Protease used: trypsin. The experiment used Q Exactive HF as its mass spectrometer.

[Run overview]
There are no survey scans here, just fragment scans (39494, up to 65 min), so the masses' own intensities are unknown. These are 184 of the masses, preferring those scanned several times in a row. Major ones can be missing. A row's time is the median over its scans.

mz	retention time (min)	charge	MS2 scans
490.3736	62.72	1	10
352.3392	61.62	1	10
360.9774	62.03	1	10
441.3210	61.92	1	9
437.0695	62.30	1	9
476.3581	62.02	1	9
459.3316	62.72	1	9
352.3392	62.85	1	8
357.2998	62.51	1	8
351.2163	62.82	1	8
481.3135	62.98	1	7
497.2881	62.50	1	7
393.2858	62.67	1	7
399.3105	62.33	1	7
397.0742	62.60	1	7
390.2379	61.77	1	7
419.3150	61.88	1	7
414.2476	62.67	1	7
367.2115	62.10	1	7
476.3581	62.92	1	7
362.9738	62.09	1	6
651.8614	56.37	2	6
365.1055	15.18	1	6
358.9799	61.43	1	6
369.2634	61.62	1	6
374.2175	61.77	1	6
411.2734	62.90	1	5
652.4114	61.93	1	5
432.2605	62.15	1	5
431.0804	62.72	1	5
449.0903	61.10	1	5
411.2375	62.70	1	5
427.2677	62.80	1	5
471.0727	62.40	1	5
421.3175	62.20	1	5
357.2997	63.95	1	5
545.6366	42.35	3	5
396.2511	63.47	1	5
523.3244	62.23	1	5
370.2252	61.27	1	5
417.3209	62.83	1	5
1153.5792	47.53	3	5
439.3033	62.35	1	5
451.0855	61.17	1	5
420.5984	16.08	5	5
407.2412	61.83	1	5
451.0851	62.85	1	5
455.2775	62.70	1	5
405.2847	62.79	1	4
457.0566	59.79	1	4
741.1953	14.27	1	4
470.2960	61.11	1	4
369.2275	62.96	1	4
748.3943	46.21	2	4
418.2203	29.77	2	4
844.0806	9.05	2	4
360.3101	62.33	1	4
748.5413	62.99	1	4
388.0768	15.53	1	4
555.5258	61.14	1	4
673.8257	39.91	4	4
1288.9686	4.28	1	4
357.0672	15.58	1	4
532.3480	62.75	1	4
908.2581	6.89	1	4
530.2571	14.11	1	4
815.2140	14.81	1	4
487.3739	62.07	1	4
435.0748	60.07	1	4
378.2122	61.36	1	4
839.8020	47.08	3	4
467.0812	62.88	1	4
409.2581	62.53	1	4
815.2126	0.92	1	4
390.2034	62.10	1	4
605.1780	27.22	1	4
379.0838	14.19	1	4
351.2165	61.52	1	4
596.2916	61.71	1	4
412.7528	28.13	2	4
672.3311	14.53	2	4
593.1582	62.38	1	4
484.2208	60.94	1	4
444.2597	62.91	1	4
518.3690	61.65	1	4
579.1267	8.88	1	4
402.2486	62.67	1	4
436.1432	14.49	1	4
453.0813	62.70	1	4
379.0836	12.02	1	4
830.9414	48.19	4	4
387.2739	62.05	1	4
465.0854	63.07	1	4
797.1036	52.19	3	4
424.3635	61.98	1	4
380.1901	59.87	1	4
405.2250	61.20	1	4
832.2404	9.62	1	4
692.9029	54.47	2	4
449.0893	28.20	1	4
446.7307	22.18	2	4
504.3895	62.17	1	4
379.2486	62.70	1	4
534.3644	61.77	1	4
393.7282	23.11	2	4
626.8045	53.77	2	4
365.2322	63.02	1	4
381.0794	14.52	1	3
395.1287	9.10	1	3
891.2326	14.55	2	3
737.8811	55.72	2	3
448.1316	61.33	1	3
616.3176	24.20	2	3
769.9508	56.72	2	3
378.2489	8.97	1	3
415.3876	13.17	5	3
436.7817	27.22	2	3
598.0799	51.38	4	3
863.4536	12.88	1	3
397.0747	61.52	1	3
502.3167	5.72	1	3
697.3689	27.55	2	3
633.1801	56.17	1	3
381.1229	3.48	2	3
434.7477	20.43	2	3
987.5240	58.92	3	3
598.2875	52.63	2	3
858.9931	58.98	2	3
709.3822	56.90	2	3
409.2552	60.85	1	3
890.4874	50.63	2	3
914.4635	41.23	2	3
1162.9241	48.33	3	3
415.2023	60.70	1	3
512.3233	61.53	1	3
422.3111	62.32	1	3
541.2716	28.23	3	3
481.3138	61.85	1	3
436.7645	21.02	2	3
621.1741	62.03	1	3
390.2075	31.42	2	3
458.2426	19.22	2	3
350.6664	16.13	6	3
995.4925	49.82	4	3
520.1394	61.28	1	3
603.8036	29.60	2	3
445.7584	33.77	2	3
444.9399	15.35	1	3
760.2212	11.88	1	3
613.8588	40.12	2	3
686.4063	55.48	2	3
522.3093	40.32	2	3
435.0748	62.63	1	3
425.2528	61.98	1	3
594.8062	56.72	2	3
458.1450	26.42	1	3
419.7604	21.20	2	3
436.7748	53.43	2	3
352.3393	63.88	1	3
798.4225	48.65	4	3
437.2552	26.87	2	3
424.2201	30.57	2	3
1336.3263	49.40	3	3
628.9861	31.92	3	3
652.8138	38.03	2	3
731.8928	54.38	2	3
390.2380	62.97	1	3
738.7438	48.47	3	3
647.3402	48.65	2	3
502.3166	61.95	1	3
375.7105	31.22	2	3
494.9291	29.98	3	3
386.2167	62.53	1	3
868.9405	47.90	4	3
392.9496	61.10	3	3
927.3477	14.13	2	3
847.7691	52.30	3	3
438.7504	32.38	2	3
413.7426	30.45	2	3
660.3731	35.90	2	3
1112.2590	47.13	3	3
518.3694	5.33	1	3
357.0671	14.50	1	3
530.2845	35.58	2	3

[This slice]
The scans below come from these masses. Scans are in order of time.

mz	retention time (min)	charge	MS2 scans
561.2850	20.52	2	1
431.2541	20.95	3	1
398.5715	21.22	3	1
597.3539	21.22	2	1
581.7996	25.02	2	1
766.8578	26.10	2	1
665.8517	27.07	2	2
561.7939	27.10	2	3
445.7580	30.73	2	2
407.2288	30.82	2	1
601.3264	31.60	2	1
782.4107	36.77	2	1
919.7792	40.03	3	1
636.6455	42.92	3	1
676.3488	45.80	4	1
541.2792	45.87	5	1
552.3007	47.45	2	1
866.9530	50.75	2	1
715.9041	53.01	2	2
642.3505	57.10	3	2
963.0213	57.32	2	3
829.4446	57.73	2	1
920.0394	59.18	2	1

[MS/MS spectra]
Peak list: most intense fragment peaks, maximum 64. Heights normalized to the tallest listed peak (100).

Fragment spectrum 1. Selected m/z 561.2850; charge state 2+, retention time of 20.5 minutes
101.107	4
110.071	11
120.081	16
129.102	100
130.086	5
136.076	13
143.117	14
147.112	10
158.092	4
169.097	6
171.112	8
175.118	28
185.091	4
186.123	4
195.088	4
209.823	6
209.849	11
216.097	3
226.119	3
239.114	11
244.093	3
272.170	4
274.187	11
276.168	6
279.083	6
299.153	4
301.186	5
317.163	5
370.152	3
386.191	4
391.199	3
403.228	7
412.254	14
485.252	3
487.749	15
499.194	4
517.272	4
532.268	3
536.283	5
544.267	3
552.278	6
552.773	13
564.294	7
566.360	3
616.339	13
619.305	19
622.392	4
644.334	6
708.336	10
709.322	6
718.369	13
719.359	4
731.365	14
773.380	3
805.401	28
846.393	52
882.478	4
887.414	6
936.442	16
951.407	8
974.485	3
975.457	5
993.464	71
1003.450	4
Proposed peptides:
* KGMSVSEVER	99%
Annotated peaks: 101.107 (a1), 158.092 (y1-NH3), 169.097 (b2-NH3), 175.118 (y1), 186.123 (b2), 299.153 (b3-H2O), 317.163 (b3), 403.228 (y3), 485.252 (b5-H2O), 532.268 (y4), 552.278 (prec-H2O²⁺), 552.773 (prec-NH3²⁺), 619.305 (y5), 718.369 (y6), 805.401 (y7), 936.442 (y8), 975.457 (y9-H2O), 993.464 (y9)
Likely also present: THMEPLPPAK (2+), giving 147.112 (y1), 239.114 (b2), 370.152 (b3), 412.254 (y4), 499.194 (b4), 622.392 (y6), 882.478 (y8)

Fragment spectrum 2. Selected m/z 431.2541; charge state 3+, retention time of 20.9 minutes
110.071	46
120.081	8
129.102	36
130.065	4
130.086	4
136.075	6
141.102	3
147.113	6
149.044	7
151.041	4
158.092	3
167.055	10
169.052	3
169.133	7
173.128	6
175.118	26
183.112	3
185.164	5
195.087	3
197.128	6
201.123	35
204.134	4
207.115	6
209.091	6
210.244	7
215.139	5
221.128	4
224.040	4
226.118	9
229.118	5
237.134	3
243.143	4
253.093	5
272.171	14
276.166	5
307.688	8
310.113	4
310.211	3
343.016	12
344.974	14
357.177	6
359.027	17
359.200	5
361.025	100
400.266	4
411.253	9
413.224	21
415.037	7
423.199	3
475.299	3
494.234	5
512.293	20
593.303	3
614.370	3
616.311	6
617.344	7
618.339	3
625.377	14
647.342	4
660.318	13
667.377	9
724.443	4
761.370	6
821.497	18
Proposed peptides:
* DLNKPVIVHTR	99%
Annotated peaks: 110.071 (Imm-H), 158.092 (y1-NH3), 175.118 (y1), 201.123 (a2), 207.115 (y3²⁺), 229.118 (b2), 276.166 (y2), 310.211 (int PVI), 411.253 (y7²⁺), 413.224 (y3), 475.299 (y8²⁺), 512.293 (y4), 625.377 (y5), 667.377 (b6), 724.443 (y6), 821.497 (y7)

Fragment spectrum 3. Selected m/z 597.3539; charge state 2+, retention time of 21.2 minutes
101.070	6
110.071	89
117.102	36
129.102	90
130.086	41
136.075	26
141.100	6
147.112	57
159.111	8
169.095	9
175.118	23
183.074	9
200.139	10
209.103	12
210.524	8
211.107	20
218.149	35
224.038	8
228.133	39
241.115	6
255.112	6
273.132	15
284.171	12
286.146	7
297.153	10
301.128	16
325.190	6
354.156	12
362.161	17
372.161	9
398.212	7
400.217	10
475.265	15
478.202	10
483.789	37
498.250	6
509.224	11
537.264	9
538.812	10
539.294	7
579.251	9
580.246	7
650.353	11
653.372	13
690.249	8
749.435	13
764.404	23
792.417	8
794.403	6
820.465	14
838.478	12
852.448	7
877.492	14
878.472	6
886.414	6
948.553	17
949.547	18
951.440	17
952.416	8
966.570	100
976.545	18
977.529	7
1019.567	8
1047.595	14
Proposed peptides:
* VQPARPDLVAK	99%
Annotated peaks: 101.070 (Imm-Q), 129.102 (y1-H2O), 130.086 (y1-NH3), 147.112 (y1), 200.139 (a2), 211.107 (b2-NH3), 218.149 (y2), 228.133 (b2), 297.153 (int QPA), 325.190 (b3), 483.789 (y9²⁺), 538.812 (y10-H2O²⁺), 764.404 (b7), 877.492 (b8), 948.553 (y9-H2O), 949.547 (y9-NH3), 966.570 (y9), 976.545 (b9), 1047.595 (b10)

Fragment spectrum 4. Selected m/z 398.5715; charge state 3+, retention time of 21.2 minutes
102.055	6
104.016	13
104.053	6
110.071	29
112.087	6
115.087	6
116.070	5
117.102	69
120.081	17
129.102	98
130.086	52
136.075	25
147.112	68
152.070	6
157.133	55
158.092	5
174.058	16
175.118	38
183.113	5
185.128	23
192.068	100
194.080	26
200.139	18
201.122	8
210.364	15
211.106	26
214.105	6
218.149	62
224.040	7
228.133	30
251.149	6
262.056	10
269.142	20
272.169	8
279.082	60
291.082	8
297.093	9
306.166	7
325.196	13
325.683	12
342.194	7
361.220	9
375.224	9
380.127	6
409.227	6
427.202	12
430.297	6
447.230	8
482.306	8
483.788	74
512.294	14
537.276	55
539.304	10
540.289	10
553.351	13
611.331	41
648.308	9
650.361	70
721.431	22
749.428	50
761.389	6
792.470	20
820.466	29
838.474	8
Same neutral mass as scan 3, at another charge and at about the same time. Shared peaks include that scan's b2, y1, y2 and y9²⁺.
Proposed peptides:
* VQPARPDLVAK	99%
Annotated peaks: 112.087 (Imm-R-NH3), 129.102 (y1-H2O), 130.086 (y1-NH3), 147.112 (y1), 200.139 (a2), 201.122 (y2-NH3), 211.106 (b2-NH3), 218.149 (y2), 228.133 (b2), 325.196 (int PAR), 430.297 (y4), 483.788 (y9²⁺), 537.276 (int PARPD), 539.304 (y10-NH3²⁺), 650.361 (int PARPDL)

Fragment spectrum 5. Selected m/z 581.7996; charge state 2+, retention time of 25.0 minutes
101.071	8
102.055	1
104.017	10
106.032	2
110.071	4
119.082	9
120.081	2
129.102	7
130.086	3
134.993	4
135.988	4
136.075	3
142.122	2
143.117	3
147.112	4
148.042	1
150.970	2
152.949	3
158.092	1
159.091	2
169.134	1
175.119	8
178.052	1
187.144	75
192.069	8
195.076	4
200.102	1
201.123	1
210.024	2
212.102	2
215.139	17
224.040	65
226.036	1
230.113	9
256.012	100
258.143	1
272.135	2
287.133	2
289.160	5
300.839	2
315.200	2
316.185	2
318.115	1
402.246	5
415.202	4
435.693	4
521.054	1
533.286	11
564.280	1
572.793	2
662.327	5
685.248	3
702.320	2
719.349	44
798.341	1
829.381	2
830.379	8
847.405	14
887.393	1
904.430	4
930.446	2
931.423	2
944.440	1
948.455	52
Proposed peptides:
* TITQGEMINR	99%
Annotated peaks: 101.071 (Imm-Q), 102.055 (Imm-E), 158.092 (y1-NH3), 175.119 (y1), 187.144 (a2), 212.102 (int TQ-H2O), 215.139 (b2), 230.113 (int TQ), 272.135 (y2-NH3), 287.133 (int TQG), 289.160 (y2), 316.185 (b3), 402.246 (y3), 415.202 (y7-H2O²⁺), 533.286 (y4), 572.793 (prec-H2O²⁺), 662.327 (y5), 702.320 (y6-NH3), 719.349 (y6), 830.379 (y7-NH3), 847.405 (y7), 930.446 (y8-H2O), 931.423 (y8-NH3), 948.455 (y8)

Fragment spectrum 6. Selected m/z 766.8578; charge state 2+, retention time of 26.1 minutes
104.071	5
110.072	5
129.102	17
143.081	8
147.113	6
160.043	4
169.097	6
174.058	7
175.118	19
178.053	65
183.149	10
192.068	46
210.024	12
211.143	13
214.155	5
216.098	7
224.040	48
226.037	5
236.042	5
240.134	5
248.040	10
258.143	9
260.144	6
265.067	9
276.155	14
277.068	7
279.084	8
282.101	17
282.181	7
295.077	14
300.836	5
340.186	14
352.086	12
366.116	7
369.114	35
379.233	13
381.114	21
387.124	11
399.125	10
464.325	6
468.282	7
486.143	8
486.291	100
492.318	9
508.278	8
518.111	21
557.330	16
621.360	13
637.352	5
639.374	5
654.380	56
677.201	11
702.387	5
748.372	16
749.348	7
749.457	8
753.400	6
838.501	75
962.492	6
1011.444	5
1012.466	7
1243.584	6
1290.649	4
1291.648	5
Proposed peptides: no reliable match

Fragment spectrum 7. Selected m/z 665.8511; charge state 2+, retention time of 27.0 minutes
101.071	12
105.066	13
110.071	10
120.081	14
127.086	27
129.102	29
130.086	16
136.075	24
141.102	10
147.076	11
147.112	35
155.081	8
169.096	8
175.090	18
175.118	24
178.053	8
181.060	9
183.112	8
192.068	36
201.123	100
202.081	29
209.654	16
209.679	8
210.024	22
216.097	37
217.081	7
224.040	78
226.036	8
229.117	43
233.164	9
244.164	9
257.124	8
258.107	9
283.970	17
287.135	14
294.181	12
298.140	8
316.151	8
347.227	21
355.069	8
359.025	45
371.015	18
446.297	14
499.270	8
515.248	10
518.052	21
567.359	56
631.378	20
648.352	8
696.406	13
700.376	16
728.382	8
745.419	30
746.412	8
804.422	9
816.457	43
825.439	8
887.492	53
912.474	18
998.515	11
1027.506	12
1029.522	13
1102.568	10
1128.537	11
Proposed peptides:
* DLSQAANGQVTVK	99%
Annotated peaks: 101.071 (Imm-Q), 129.102 (y1-H2O), 130.086 (y1-NH3), 147.112 (y1), 201.123 (a2), 229.117 (b2), 257.124 (int AAN), 287.135 (int SQA), 298.140 (b3-H2O), 316.151 (b3), 347.227 (y3), 446.297 (y4), 499.270 (y10-H2O²⁺), 515.248 (b5), 631.378 (y6), 728.382 (y7-NH3), 745.419 (y7), 816.457 (y8), 887.492 (y9), 998.515 (y10-NH3), 1102.568 (y11)

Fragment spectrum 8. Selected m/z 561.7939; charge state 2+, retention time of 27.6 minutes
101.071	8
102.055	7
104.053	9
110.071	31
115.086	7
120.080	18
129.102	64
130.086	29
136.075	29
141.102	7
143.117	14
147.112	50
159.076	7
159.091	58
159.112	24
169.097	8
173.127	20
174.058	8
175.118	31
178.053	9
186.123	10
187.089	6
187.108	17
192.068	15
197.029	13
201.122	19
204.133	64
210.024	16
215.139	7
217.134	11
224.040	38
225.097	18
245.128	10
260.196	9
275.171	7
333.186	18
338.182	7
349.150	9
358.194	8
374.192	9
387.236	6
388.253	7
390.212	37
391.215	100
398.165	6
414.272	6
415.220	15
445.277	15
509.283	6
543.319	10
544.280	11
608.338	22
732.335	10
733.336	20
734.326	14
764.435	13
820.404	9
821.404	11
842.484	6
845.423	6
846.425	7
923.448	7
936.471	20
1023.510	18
Proposed peptides:
* VSGDGVYGQLK	99%
Annotated peaks: 101.071 (Imm-Q), 129.102 (y1-H2O), 130.086 (y1-NH3), 136.075 (Imm-Y), 147.112 (y1), 159.112 (a2), 169.097 (b2-H2O), 187.108 (b2), 260.196 (y2), 349.150 (int YGQ), 388.253 (y3), 398.165 (b5-H2O), 445.277 (y4), 608.338 (y5), 764.435 (y7), 936.471 (y9), 1023.510 (y10)

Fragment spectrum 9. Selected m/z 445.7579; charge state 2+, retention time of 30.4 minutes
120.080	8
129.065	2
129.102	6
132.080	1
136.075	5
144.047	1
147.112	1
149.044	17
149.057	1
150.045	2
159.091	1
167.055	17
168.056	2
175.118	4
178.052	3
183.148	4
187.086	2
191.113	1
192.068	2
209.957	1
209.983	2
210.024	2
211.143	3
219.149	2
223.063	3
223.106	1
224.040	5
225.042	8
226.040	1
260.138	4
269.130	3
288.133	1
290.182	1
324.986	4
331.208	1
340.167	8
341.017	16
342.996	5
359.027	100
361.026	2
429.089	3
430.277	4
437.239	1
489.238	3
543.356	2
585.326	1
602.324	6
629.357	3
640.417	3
Proposed peptides:
* YSPLVVGR	90%
Annotated peaks: 136.075 (Imm-Y), 175.118 (y1), 223.106 (a2), 331.208 (y3), 430.277 (y4), 437.239 (prec-NH3²⁺), 543.356 (y5), 640.417 (y6)

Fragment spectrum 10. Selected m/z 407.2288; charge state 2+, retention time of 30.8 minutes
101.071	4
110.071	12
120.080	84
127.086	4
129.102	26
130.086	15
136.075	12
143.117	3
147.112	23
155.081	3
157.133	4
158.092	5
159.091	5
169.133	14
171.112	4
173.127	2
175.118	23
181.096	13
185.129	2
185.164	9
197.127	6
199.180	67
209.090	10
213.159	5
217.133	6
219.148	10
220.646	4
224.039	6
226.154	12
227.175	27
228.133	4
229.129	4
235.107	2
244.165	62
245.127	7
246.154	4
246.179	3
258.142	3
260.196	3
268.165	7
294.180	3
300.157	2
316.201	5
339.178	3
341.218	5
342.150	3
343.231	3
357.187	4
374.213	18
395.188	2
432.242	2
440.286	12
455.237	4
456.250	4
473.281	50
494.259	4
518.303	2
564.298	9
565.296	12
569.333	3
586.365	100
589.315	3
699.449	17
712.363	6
Proposed peptides: no reliable match

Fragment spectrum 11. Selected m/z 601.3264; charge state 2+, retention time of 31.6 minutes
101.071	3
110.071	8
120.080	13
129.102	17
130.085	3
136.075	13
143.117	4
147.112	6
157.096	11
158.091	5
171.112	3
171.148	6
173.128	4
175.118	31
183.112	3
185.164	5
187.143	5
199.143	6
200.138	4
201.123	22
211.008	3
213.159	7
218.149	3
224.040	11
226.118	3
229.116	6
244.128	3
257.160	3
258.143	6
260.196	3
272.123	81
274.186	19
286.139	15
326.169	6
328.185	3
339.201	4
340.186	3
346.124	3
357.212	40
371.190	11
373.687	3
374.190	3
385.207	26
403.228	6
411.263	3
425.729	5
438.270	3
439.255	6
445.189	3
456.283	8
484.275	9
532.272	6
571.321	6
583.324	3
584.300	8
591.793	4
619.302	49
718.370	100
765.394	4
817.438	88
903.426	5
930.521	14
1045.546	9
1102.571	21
Proposed peptides:
* VGDIVVSEEVR	99%
Annotated peaks: 129.102 (a2), 157.096 (b2), 158.091 (y1-NH3), 171.148 (int VV-CO), 175.118 (y1), 185.164 (int IV-CO), 199.143 (int VV), 201.123 (int DI-CO), 213.159 (int IV), 229.116 (int DI), 244.128 (a3), 257.160 (y2-NH3), 272.123 (b3), 274.186 (y2), 286.139 (int GDI), 328.185 (int DIV), 346.124 (int SEE), 357.212 (a4), 385.207 (b4), 403.228 (y3), 445.189 (int VSEE), 456.283 (a5), 484.275 (b5), 532.272 (y4), 619.302 (y5), 718.370 (y6), 817.438 (y7), 930.521 (y8), 1045.546 (y9), 1102.571 (y10)

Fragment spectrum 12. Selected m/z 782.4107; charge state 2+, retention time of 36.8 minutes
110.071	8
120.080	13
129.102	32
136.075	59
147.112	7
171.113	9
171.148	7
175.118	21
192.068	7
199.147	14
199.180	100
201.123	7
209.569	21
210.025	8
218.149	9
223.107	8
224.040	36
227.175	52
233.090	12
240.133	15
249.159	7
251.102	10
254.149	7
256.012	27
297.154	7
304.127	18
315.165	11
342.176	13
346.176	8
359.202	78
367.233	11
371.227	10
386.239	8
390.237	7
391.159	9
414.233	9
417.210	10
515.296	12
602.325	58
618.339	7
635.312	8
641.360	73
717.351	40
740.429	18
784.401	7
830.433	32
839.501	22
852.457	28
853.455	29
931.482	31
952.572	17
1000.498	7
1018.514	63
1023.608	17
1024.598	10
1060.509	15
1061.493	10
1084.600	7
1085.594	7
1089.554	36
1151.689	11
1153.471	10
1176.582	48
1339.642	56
Proposed peptides: no reliable match
Seems to contain ions of: VASGVQAIVVPGSGPVK (2+), giving 147.112 (y1), 171.113 (b2), 315.165 (b4), 414.233 (b5), 641.360 (y7), 740.429 (y8), 839.501 (y9)

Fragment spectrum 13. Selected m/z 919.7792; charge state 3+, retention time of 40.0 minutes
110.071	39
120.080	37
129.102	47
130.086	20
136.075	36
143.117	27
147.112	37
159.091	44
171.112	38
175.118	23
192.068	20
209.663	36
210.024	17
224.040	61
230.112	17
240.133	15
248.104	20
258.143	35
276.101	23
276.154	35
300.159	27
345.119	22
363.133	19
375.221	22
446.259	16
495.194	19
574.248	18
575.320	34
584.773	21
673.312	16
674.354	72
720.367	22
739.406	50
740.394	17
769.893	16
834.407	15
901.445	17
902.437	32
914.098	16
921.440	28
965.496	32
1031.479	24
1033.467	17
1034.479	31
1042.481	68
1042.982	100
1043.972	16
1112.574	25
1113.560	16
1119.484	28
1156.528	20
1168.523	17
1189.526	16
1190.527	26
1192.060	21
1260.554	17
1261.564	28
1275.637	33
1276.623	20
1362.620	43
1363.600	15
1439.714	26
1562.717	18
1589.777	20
Proposed peptides:
* RPAALTEPEFYWQHNQDPMAVEK	90%
Annotated peaks: 110.071 (Imm-H), 120.080 (Imm-F), 129.102 (y1-H2O), 130.086 (y1-NH3), 136.075 (Imm-Y), 143.117 (int AV-CO), 147.112 (y1), 159.091 (Imm-W), 171.112 (int AV), 240.133 (int PAA), 258.143 (y2-H2O), 276.154 (y2), 375.221 (y3), 446.259 (y4), 495.194 (int HNQD), 584.773 (y10²⁺), 674.354 (y6), 739.406 (b7), 914.098 (prec-NH3³⁺), 965.496 (b9), 1031.479 (y9), 1033.467 (b17-H2O²⁺), 1042.481 (b17²⁺), 1042.982 (b17²⁺ M+1), 1112.574 (b10), 1156.528 (b19²⁺), 1168.523 (y10), 1192.060 (b20²⁺), 1275.637 (b11), 1589.777 (b13)

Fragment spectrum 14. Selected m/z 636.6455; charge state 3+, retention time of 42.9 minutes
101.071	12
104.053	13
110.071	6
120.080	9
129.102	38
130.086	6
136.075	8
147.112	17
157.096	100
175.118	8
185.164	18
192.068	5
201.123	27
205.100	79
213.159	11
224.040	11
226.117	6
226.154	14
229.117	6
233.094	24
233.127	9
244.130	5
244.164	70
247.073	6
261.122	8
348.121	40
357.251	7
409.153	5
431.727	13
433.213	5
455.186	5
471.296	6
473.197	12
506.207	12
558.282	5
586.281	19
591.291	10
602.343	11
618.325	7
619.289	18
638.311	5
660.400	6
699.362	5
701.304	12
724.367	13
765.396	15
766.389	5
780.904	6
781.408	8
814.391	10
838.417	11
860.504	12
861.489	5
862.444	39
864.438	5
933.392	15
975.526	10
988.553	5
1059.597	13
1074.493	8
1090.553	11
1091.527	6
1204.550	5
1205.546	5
Proposed peptides:
* TMDIGGDKDLPYMNLPK	99%
Annotated peaks: 104.053 (Imm-M), 129.102 (y1-H2O), 130.086 (y1-NH3), 136.075 (Imm-Y), 147.112 (y1), 201.123 (int DI-CO), 205.100 (a2), 226.154 (y2-H2O), 229.117 (int DI), 233.094 (b2), 233.127 (int PY-CO), 244.130 (int DK), 244.164 (y2), 247.073 (int MD), 261.122 (int PY), 348.121 (b3), 357.251 (y3), 409.153 (int YMN), 431.727 (y7²⁺), 471.296 (y4), 506.207 (int PYMN), 619.289 (int PYMNL), 724.367 (y13²⁺), 765.396 (y6), 780.904 (y14²⁺), 781.408 (y14²⁺ M+1), 838.417 (y15²⁺), 862.444 (y7), 933.392 (b9), 975.526 (y8), 1090.553 (y9)

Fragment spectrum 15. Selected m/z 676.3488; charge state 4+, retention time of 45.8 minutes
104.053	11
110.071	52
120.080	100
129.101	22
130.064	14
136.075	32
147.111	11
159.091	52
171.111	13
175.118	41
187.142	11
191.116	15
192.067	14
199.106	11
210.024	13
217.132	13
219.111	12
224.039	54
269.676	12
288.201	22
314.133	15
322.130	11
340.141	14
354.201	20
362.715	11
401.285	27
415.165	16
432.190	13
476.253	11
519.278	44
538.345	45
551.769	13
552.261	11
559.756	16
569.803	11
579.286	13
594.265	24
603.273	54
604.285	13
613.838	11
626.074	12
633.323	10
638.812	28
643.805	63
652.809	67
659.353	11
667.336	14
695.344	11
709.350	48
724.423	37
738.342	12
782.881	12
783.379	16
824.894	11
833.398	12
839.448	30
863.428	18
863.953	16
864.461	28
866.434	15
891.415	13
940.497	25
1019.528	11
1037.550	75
Proposed peptides:
* MAHQHDRLESVIFTPTDWHLLR	99%
Annotated peaks: 104.053 (Imm-M), 110.071 (Imm-H), 120.080 (Imm-F), 159.091 (Imm-W), 171.111 (int TP-CO), 175.118 (y1), 199.106 (int TP), 269.676 (y4²⁺), 288.201 (y2), 314.133 (int PTD), 322.130 (b3-H2O), 340.141 (b3), 354.201 (y5-NH3²⁺), 362.715 (y5²⁺), 401.285 (y3), 519.278 (y8²⁺), 538.345 (y4), 559.756 (b9²⁺), 569.803 (y9²⁺), 594.265 (b10-H2O²⁺), 603.273 (b10²⁺), 643.805 (b11-H2O²⁺), 652.809 (b11²⁺), 709.350 (b12²⁺), 724.423 (y5), 782.881 (b13²⁺), 783.379 (b13²⁺ M+1), 824.894 (b14-NH3²⁺), 833.398 (b14²⁺), 839.448 (y6), 940.497 (y7), 1019.528 (y8-H2O), 1037.550 (y8)

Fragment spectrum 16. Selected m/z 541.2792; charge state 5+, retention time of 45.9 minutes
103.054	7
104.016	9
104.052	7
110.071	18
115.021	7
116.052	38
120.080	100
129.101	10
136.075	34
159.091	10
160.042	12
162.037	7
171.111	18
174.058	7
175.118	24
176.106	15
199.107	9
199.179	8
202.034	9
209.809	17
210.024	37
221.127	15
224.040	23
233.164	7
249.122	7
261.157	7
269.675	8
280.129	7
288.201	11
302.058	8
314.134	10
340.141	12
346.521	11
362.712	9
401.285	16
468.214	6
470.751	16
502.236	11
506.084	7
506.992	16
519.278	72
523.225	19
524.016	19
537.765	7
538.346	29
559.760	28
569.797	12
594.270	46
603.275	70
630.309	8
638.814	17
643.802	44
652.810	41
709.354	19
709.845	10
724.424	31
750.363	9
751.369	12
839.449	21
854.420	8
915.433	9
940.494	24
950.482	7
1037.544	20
The same neutral mass as scan 15, at another charge and at about the same time. The peaks in common include scan 15's y4²⁺, y5, y5²⁺, y6, y7, y8, y8²⁺ and y9²⁺.
Proposed peptides:
* MAHQHDRLESVIFTPTDWHLLR	99%
Annotated peaks: 104.052 (Imm-M), 110.071 (Imm-H), 120.080 (Imm-F), 159.091 (Imm-W), 171.111 (int TP-CO), 175.118 (y1), 199.107 (int TP), 221.127 (int FT-CO), 233.164 (int IF-CO), 249.122 (int FT), 261.157 (int IF), 269.675 (y4²⁺), 288.201 (y2), 314.134 (int PTD), 340.141 (b3), 346.521 (y8³⁺), 362.712 (y5²⁺), 401.285 (y3), 470.751 (y7²⁺), 519.278 (y8²⁺), 538.346 (y4), 559.760 (b9²⁺), 569.797 (y9²⁺), 594.270 (b10-H2O²⁺), 603.275 (b10²⁺), 643.802 (b11-H2O²⁺), 652.810 (b11²⁺), 709.354 (b12²⁺), 724.424 (y5), 839.449 (y6), 940.494 (y7), 1037.544 (y8)

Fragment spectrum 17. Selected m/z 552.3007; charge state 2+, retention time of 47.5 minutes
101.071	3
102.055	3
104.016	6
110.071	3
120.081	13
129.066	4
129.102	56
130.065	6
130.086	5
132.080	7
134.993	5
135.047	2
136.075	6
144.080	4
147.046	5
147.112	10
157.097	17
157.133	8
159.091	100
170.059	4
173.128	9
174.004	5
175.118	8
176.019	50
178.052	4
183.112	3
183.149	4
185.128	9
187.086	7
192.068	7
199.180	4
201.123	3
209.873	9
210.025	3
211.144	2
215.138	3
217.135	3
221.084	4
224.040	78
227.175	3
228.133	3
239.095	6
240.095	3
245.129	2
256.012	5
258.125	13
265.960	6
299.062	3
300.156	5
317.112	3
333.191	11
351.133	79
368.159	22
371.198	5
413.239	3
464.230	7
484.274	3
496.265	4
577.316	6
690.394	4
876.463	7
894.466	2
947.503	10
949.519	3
Proposed peptides:
* GVAGEILMWK	99%
Annotated peaks: 102.055 (Imm-E), 129.102 (a2), 130.086 (y1-NH3), 147.112 (y1), 157.097 (b2), 159.091 (Imm-W), 228.133 (b3), 300.156 (int GEI), 333.191 (y2), 413.239 (int GEIL), 464.230 (y3), 577.316 (y4), 690.394 (y5), 876.463 (y7), 947.503 (y8)

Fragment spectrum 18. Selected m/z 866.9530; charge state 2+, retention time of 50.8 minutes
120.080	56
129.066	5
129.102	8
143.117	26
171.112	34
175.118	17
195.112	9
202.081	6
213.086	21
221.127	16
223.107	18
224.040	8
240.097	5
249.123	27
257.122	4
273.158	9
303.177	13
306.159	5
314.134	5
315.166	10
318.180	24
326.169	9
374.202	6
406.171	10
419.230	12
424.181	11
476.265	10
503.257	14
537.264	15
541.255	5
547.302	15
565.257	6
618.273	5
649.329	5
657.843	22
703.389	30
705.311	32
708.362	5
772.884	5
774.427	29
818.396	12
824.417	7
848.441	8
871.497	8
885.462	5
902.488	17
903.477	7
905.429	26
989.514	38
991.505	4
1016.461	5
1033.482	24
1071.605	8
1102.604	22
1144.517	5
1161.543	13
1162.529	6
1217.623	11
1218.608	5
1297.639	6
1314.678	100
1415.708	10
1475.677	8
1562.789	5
Proposed peptides:
* AVFTPDLSQAGVAGLMR	99%
Annotated peaks: 120.080 (Imm-F), 129.066 (int AG), 143.117 (a2), 171.112 (b2), 175.118 (y1), 213.086 (int PD), 221.127 (int FT-CO), 249.123 (int FT), 257.122 (int QAG), 306.159 (y2), 314.134 (int TPD), 318.180 (b3), 326.169 (int PDL), 419.230 (b4), 476.265 (y4), 541.255 (int PDLSQ), 547.302 (y5), 649.329 (y13-NH3²⁺), 657.843 (y13²⁺), 703.389 (y7), 708.362 (y14²⁺), 772.884 (y15-H2O²⁺), 774.427 (y8), 885.462 (y9-NH3), 902.488 (y9), 989.514 (y10), 1102.604 (y11), 1217.623 (y12), 1297.639 (b14-NH3), 1314.678 (b14), 1415.708 (y14), 1562.789 (y15)

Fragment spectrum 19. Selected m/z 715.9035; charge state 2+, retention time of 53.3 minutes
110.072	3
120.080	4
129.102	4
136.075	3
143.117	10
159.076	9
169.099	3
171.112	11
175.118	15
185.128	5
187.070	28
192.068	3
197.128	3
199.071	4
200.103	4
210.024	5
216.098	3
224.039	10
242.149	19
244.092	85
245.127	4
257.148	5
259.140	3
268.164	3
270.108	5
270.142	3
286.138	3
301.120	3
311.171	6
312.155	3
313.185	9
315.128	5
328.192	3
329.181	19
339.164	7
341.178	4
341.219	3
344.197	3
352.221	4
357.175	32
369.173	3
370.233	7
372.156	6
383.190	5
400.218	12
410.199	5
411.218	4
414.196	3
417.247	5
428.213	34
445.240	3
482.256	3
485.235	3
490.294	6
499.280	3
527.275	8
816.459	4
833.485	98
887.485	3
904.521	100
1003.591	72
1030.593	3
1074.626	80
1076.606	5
Proposed peptides:
* DAGLAVAPFVTLTR	99%
Annotated peaks: 120.080 (Imm-F), 143.117 (int GL-CO), 159.076 (a2), 171.112 (int GL), 175.118 (y1), 185.128 (int LA), 187.070 (b2), 216.098 (a3), 242.149 (int AGL), 244.092 (b3), 245.127 (int PF), 259.140 (y2-NH3), 268.164 (int VAP), 313.185 (int AGLA), 329.181 (a4), 339.164 (b4-H2O), 341.219 (int GLAV), 344.197 (int PFV), 357.175 (b4), 400.218 (a5), 410.199 (b5-H2O), 417.247 (y7²⁺), 428.213 (b5), 445.240 (int PFVT), 490.294 (y4), 527.275 (b6), 816.459 (y7-NH3), 833.485 (y7), 904.521 (y8), 1003.591 (y9), 1074.626 (y10)

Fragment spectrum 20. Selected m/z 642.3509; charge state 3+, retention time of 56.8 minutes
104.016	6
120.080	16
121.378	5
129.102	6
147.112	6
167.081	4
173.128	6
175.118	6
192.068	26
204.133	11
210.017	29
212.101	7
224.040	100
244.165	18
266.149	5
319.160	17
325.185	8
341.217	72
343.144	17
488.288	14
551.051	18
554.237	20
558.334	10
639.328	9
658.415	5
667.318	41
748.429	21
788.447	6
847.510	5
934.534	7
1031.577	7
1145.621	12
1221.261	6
Proposed peptides:
* C[+71.0371]PAPNLLGGPSVFIFPPK	90%
Annotated peaks: 120.080 (Imm-F), 129.102 (y1-H2O), 147.112 (y1), 212.101 (int PN), 244.165 (y2), 266.149 (int PAP), 325.185 (int PNL), 341.217 (y3), 343.144 (b3), 488.288 (y4), 554.237 (b5), 639.328 (a6), 667.318 (b6), 748.429 (y6), 847.510 (y7), 934.534 (y8), 1031.577 (y9), 1145.621 (y11)

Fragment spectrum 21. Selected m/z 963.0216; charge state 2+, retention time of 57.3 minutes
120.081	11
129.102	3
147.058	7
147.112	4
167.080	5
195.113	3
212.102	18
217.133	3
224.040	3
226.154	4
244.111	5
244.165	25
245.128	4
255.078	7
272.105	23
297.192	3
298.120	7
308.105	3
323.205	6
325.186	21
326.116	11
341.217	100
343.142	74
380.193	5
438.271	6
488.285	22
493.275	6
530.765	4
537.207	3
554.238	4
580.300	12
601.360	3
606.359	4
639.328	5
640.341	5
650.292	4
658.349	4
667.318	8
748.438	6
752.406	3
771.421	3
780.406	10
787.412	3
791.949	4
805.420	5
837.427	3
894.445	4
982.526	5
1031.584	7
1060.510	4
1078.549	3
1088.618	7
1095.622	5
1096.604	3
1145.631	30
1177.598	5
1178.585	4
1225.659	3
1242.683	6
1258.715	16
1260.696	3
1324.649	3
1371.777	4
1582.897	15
The same neutral mass as scan 20, at another charge and at about the same time. The peaks in common include scan 20's b6, y1, y2, y3, y4, y6, y9 and y11.
Proposed peptides:
* C[+71.0371]PAPNLLGGPSVFIFPPK	90%
Annotated peaks: 120.081 (Imm-F), 129.102 (y1-H2O), 147.058 (a1), 147.112 (y1), 195.113 (int PP), 212.102 (int PN), 217.133 (int FP-CO), 226.154 (y2-H2O), 244.111 (a2), 244.165 (y2), 245.128 (int FP), 272.105 (b2), 323.205 (y3-H2O), 325.186 (int PNL), 341.217 (y3), 343.142 (b3), 380.193 (int PAPN), 438.271 (int PNLL), 488.285 (y4), 493.275 (int PAPNL), 537.207 (b5-NH3), 554.238 (b5), 606.359 (int PAPNLL), 639.328 (a6), 650.292 (b6-NH3), 667.318 (b6), 748.438 (y6), 752.406 (a7), 780.406 (b7), 791.949 (y15²⁺), 837.427 (b8), 894.445 (b9), 1031.584 (y9), 1060.510 (b11-H2O), 1088.618 (y10), 1145.631 (y11), 1177.598 (b12), 1258.715 (y12), 1582.897 (y15)

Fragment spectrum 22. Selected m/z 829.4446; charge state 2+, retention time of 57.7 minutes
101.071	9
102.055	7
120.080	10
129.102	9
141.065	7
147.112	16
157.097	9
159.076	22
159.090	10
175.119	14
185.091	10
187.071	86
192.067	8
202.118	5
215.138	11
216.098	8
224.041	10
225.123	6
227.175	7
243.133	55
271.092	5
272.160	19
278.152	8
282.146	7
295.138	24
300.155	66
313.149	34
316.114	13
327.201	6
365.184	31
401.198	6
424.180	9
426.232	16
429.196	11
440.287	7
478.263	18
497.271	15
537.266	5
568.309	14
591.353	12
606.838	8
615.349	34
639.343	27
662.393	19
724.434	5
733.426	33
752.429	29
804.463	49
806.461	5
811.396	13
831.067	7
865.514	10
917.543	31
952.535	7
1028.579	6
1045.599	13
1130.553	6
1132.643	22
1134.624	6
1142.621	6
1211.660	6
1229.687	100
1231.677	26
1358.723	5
Proposed peptides:
* GELEPSQLAAALISMK	99%
Annotated peaks: 101.071 (Imm-Q), 102.055 (Imm-E), 129.102 (y1-H2O), 147.112 (y1), 157.097 (int PS-CO), 159.076 (a2), 185.091 (int PS), 187.071 (b2), 215.138 (int EL-CO), 216.098 (int SQ), 225.123 (int EL-H2O), 227.175 (int LI), 243.133 (int EL), 272.160 (a3), 278.152 (y2), 282.146 (b3-H2O), 295.138 (int PSQ-H2O), 300.155 (b3), 313.149 (int PSQ), 327.201 (int LAAA), 365.184 (y3), 426.232 (int PSQL), 429.196 (b4), 478.263 (y4), 497.271 (int PSQLA), 568.309 (int PSQLAA), 591.353 (y5), 606.838 (y12-NH3²⁺), 615.349 (y12²⁺), 662.393 (y6), 733.426 (y7), 804.463 (y8), 917.543 (y9), 1028.579 (y10-NH3), 1045.599 (y10), 1132.643 (y11), 1229.687 (y12), 1358.723 (y13)

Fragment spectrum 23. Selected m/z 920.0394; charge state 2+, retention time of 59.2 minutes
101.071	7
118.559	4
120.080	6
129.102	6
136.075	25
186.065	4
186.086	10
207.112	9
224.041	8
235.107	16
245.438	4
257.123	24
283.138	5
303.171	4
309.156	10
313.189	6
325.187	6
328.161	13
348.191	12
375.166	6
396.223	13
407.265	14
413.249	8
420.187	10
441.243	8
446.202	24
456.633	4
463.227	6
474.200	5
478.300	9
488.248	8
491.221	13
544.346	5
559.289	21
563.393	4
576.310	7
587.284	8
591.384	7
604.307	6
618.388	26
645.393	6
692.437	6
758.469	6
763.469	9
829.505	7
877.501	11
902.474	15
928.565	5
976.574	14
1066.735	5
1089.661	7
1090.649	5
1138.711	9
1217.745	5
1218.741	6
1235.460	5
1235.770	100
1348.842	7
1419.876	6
Proposed peptides:
* YAGQALPPLVALTANVLK	99%
Annotated peaks: 101.071 (Imm-Q), 129.102 (y1-H2O), 136.075 (Imm-Y), 186.086 (int GQ), 207.112 (a2), 235.107 (b2), 257.123 (int AGQ), 328.161 (int AGQA), 407.265 (int PPLV), 420.187 (b4), 463.227 (a5), 474.200 (b5-NH3), 478.300 (int PPLVA), 491.221 (b5), 544.346 (y5), 576.310 (a6), 587.284 (b6-NH3), 591.384 (int PPLVAL), 604.307 (b6), 618.388 (y12²⁺), 645.393 (y6), 758.469 (y7), 829.505 (y8), 928.565 (y9), 1138.711 (y11), 1217.745 (y12-H2O), 1218.741 (y12-NH3), 1235.770 (y12), 1348.842 (y13), 1419.876 (y14)

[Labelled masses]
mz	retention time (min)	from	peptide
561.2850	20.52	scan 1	KGMSVSEVER
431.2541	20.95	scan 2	DLNKPVIVHTR
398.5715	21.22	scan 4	VQPARPDLVAK
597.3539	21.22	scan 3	VQPARPDLVAK
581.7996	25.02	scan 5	TITQGEMINR
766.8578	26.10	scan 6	unknown
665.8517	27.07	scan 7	DLSQAANGQVTVK
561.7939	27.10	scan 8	VSGDGVYGQLK
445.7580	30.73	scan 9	YSPLVVGR
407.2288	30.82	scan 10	unknown
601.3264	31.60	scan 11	VGDIVVSEEVR
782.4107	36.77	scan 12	unknown
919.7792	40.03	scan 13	RPAALTEPEFYWQHNQDPMAVEK
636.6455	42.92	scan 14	TMDIGGDKDLPYMNLPK
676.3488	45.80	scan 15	MAHQHDRLESVIFTPTDWHLLR
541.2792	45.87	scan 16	MAHQHDRLESVIFTPTDWHLLR
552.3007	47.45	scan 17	GVAGEILMWK
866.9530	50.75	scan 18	AVFTPDLSQAGVAGLMR
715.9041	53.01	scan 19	DAGLAVAPFVTLTR
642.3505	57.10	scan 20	C[+71.0371]PAPNLLGGPSVFIFPPK
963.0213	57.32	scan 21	C[+71.0371]PAPNLLGGPSVFIFPPK
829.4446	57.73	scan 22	GELEPSQLAAALISMK
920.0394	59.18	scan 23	YAGQALPPLVALTANVLK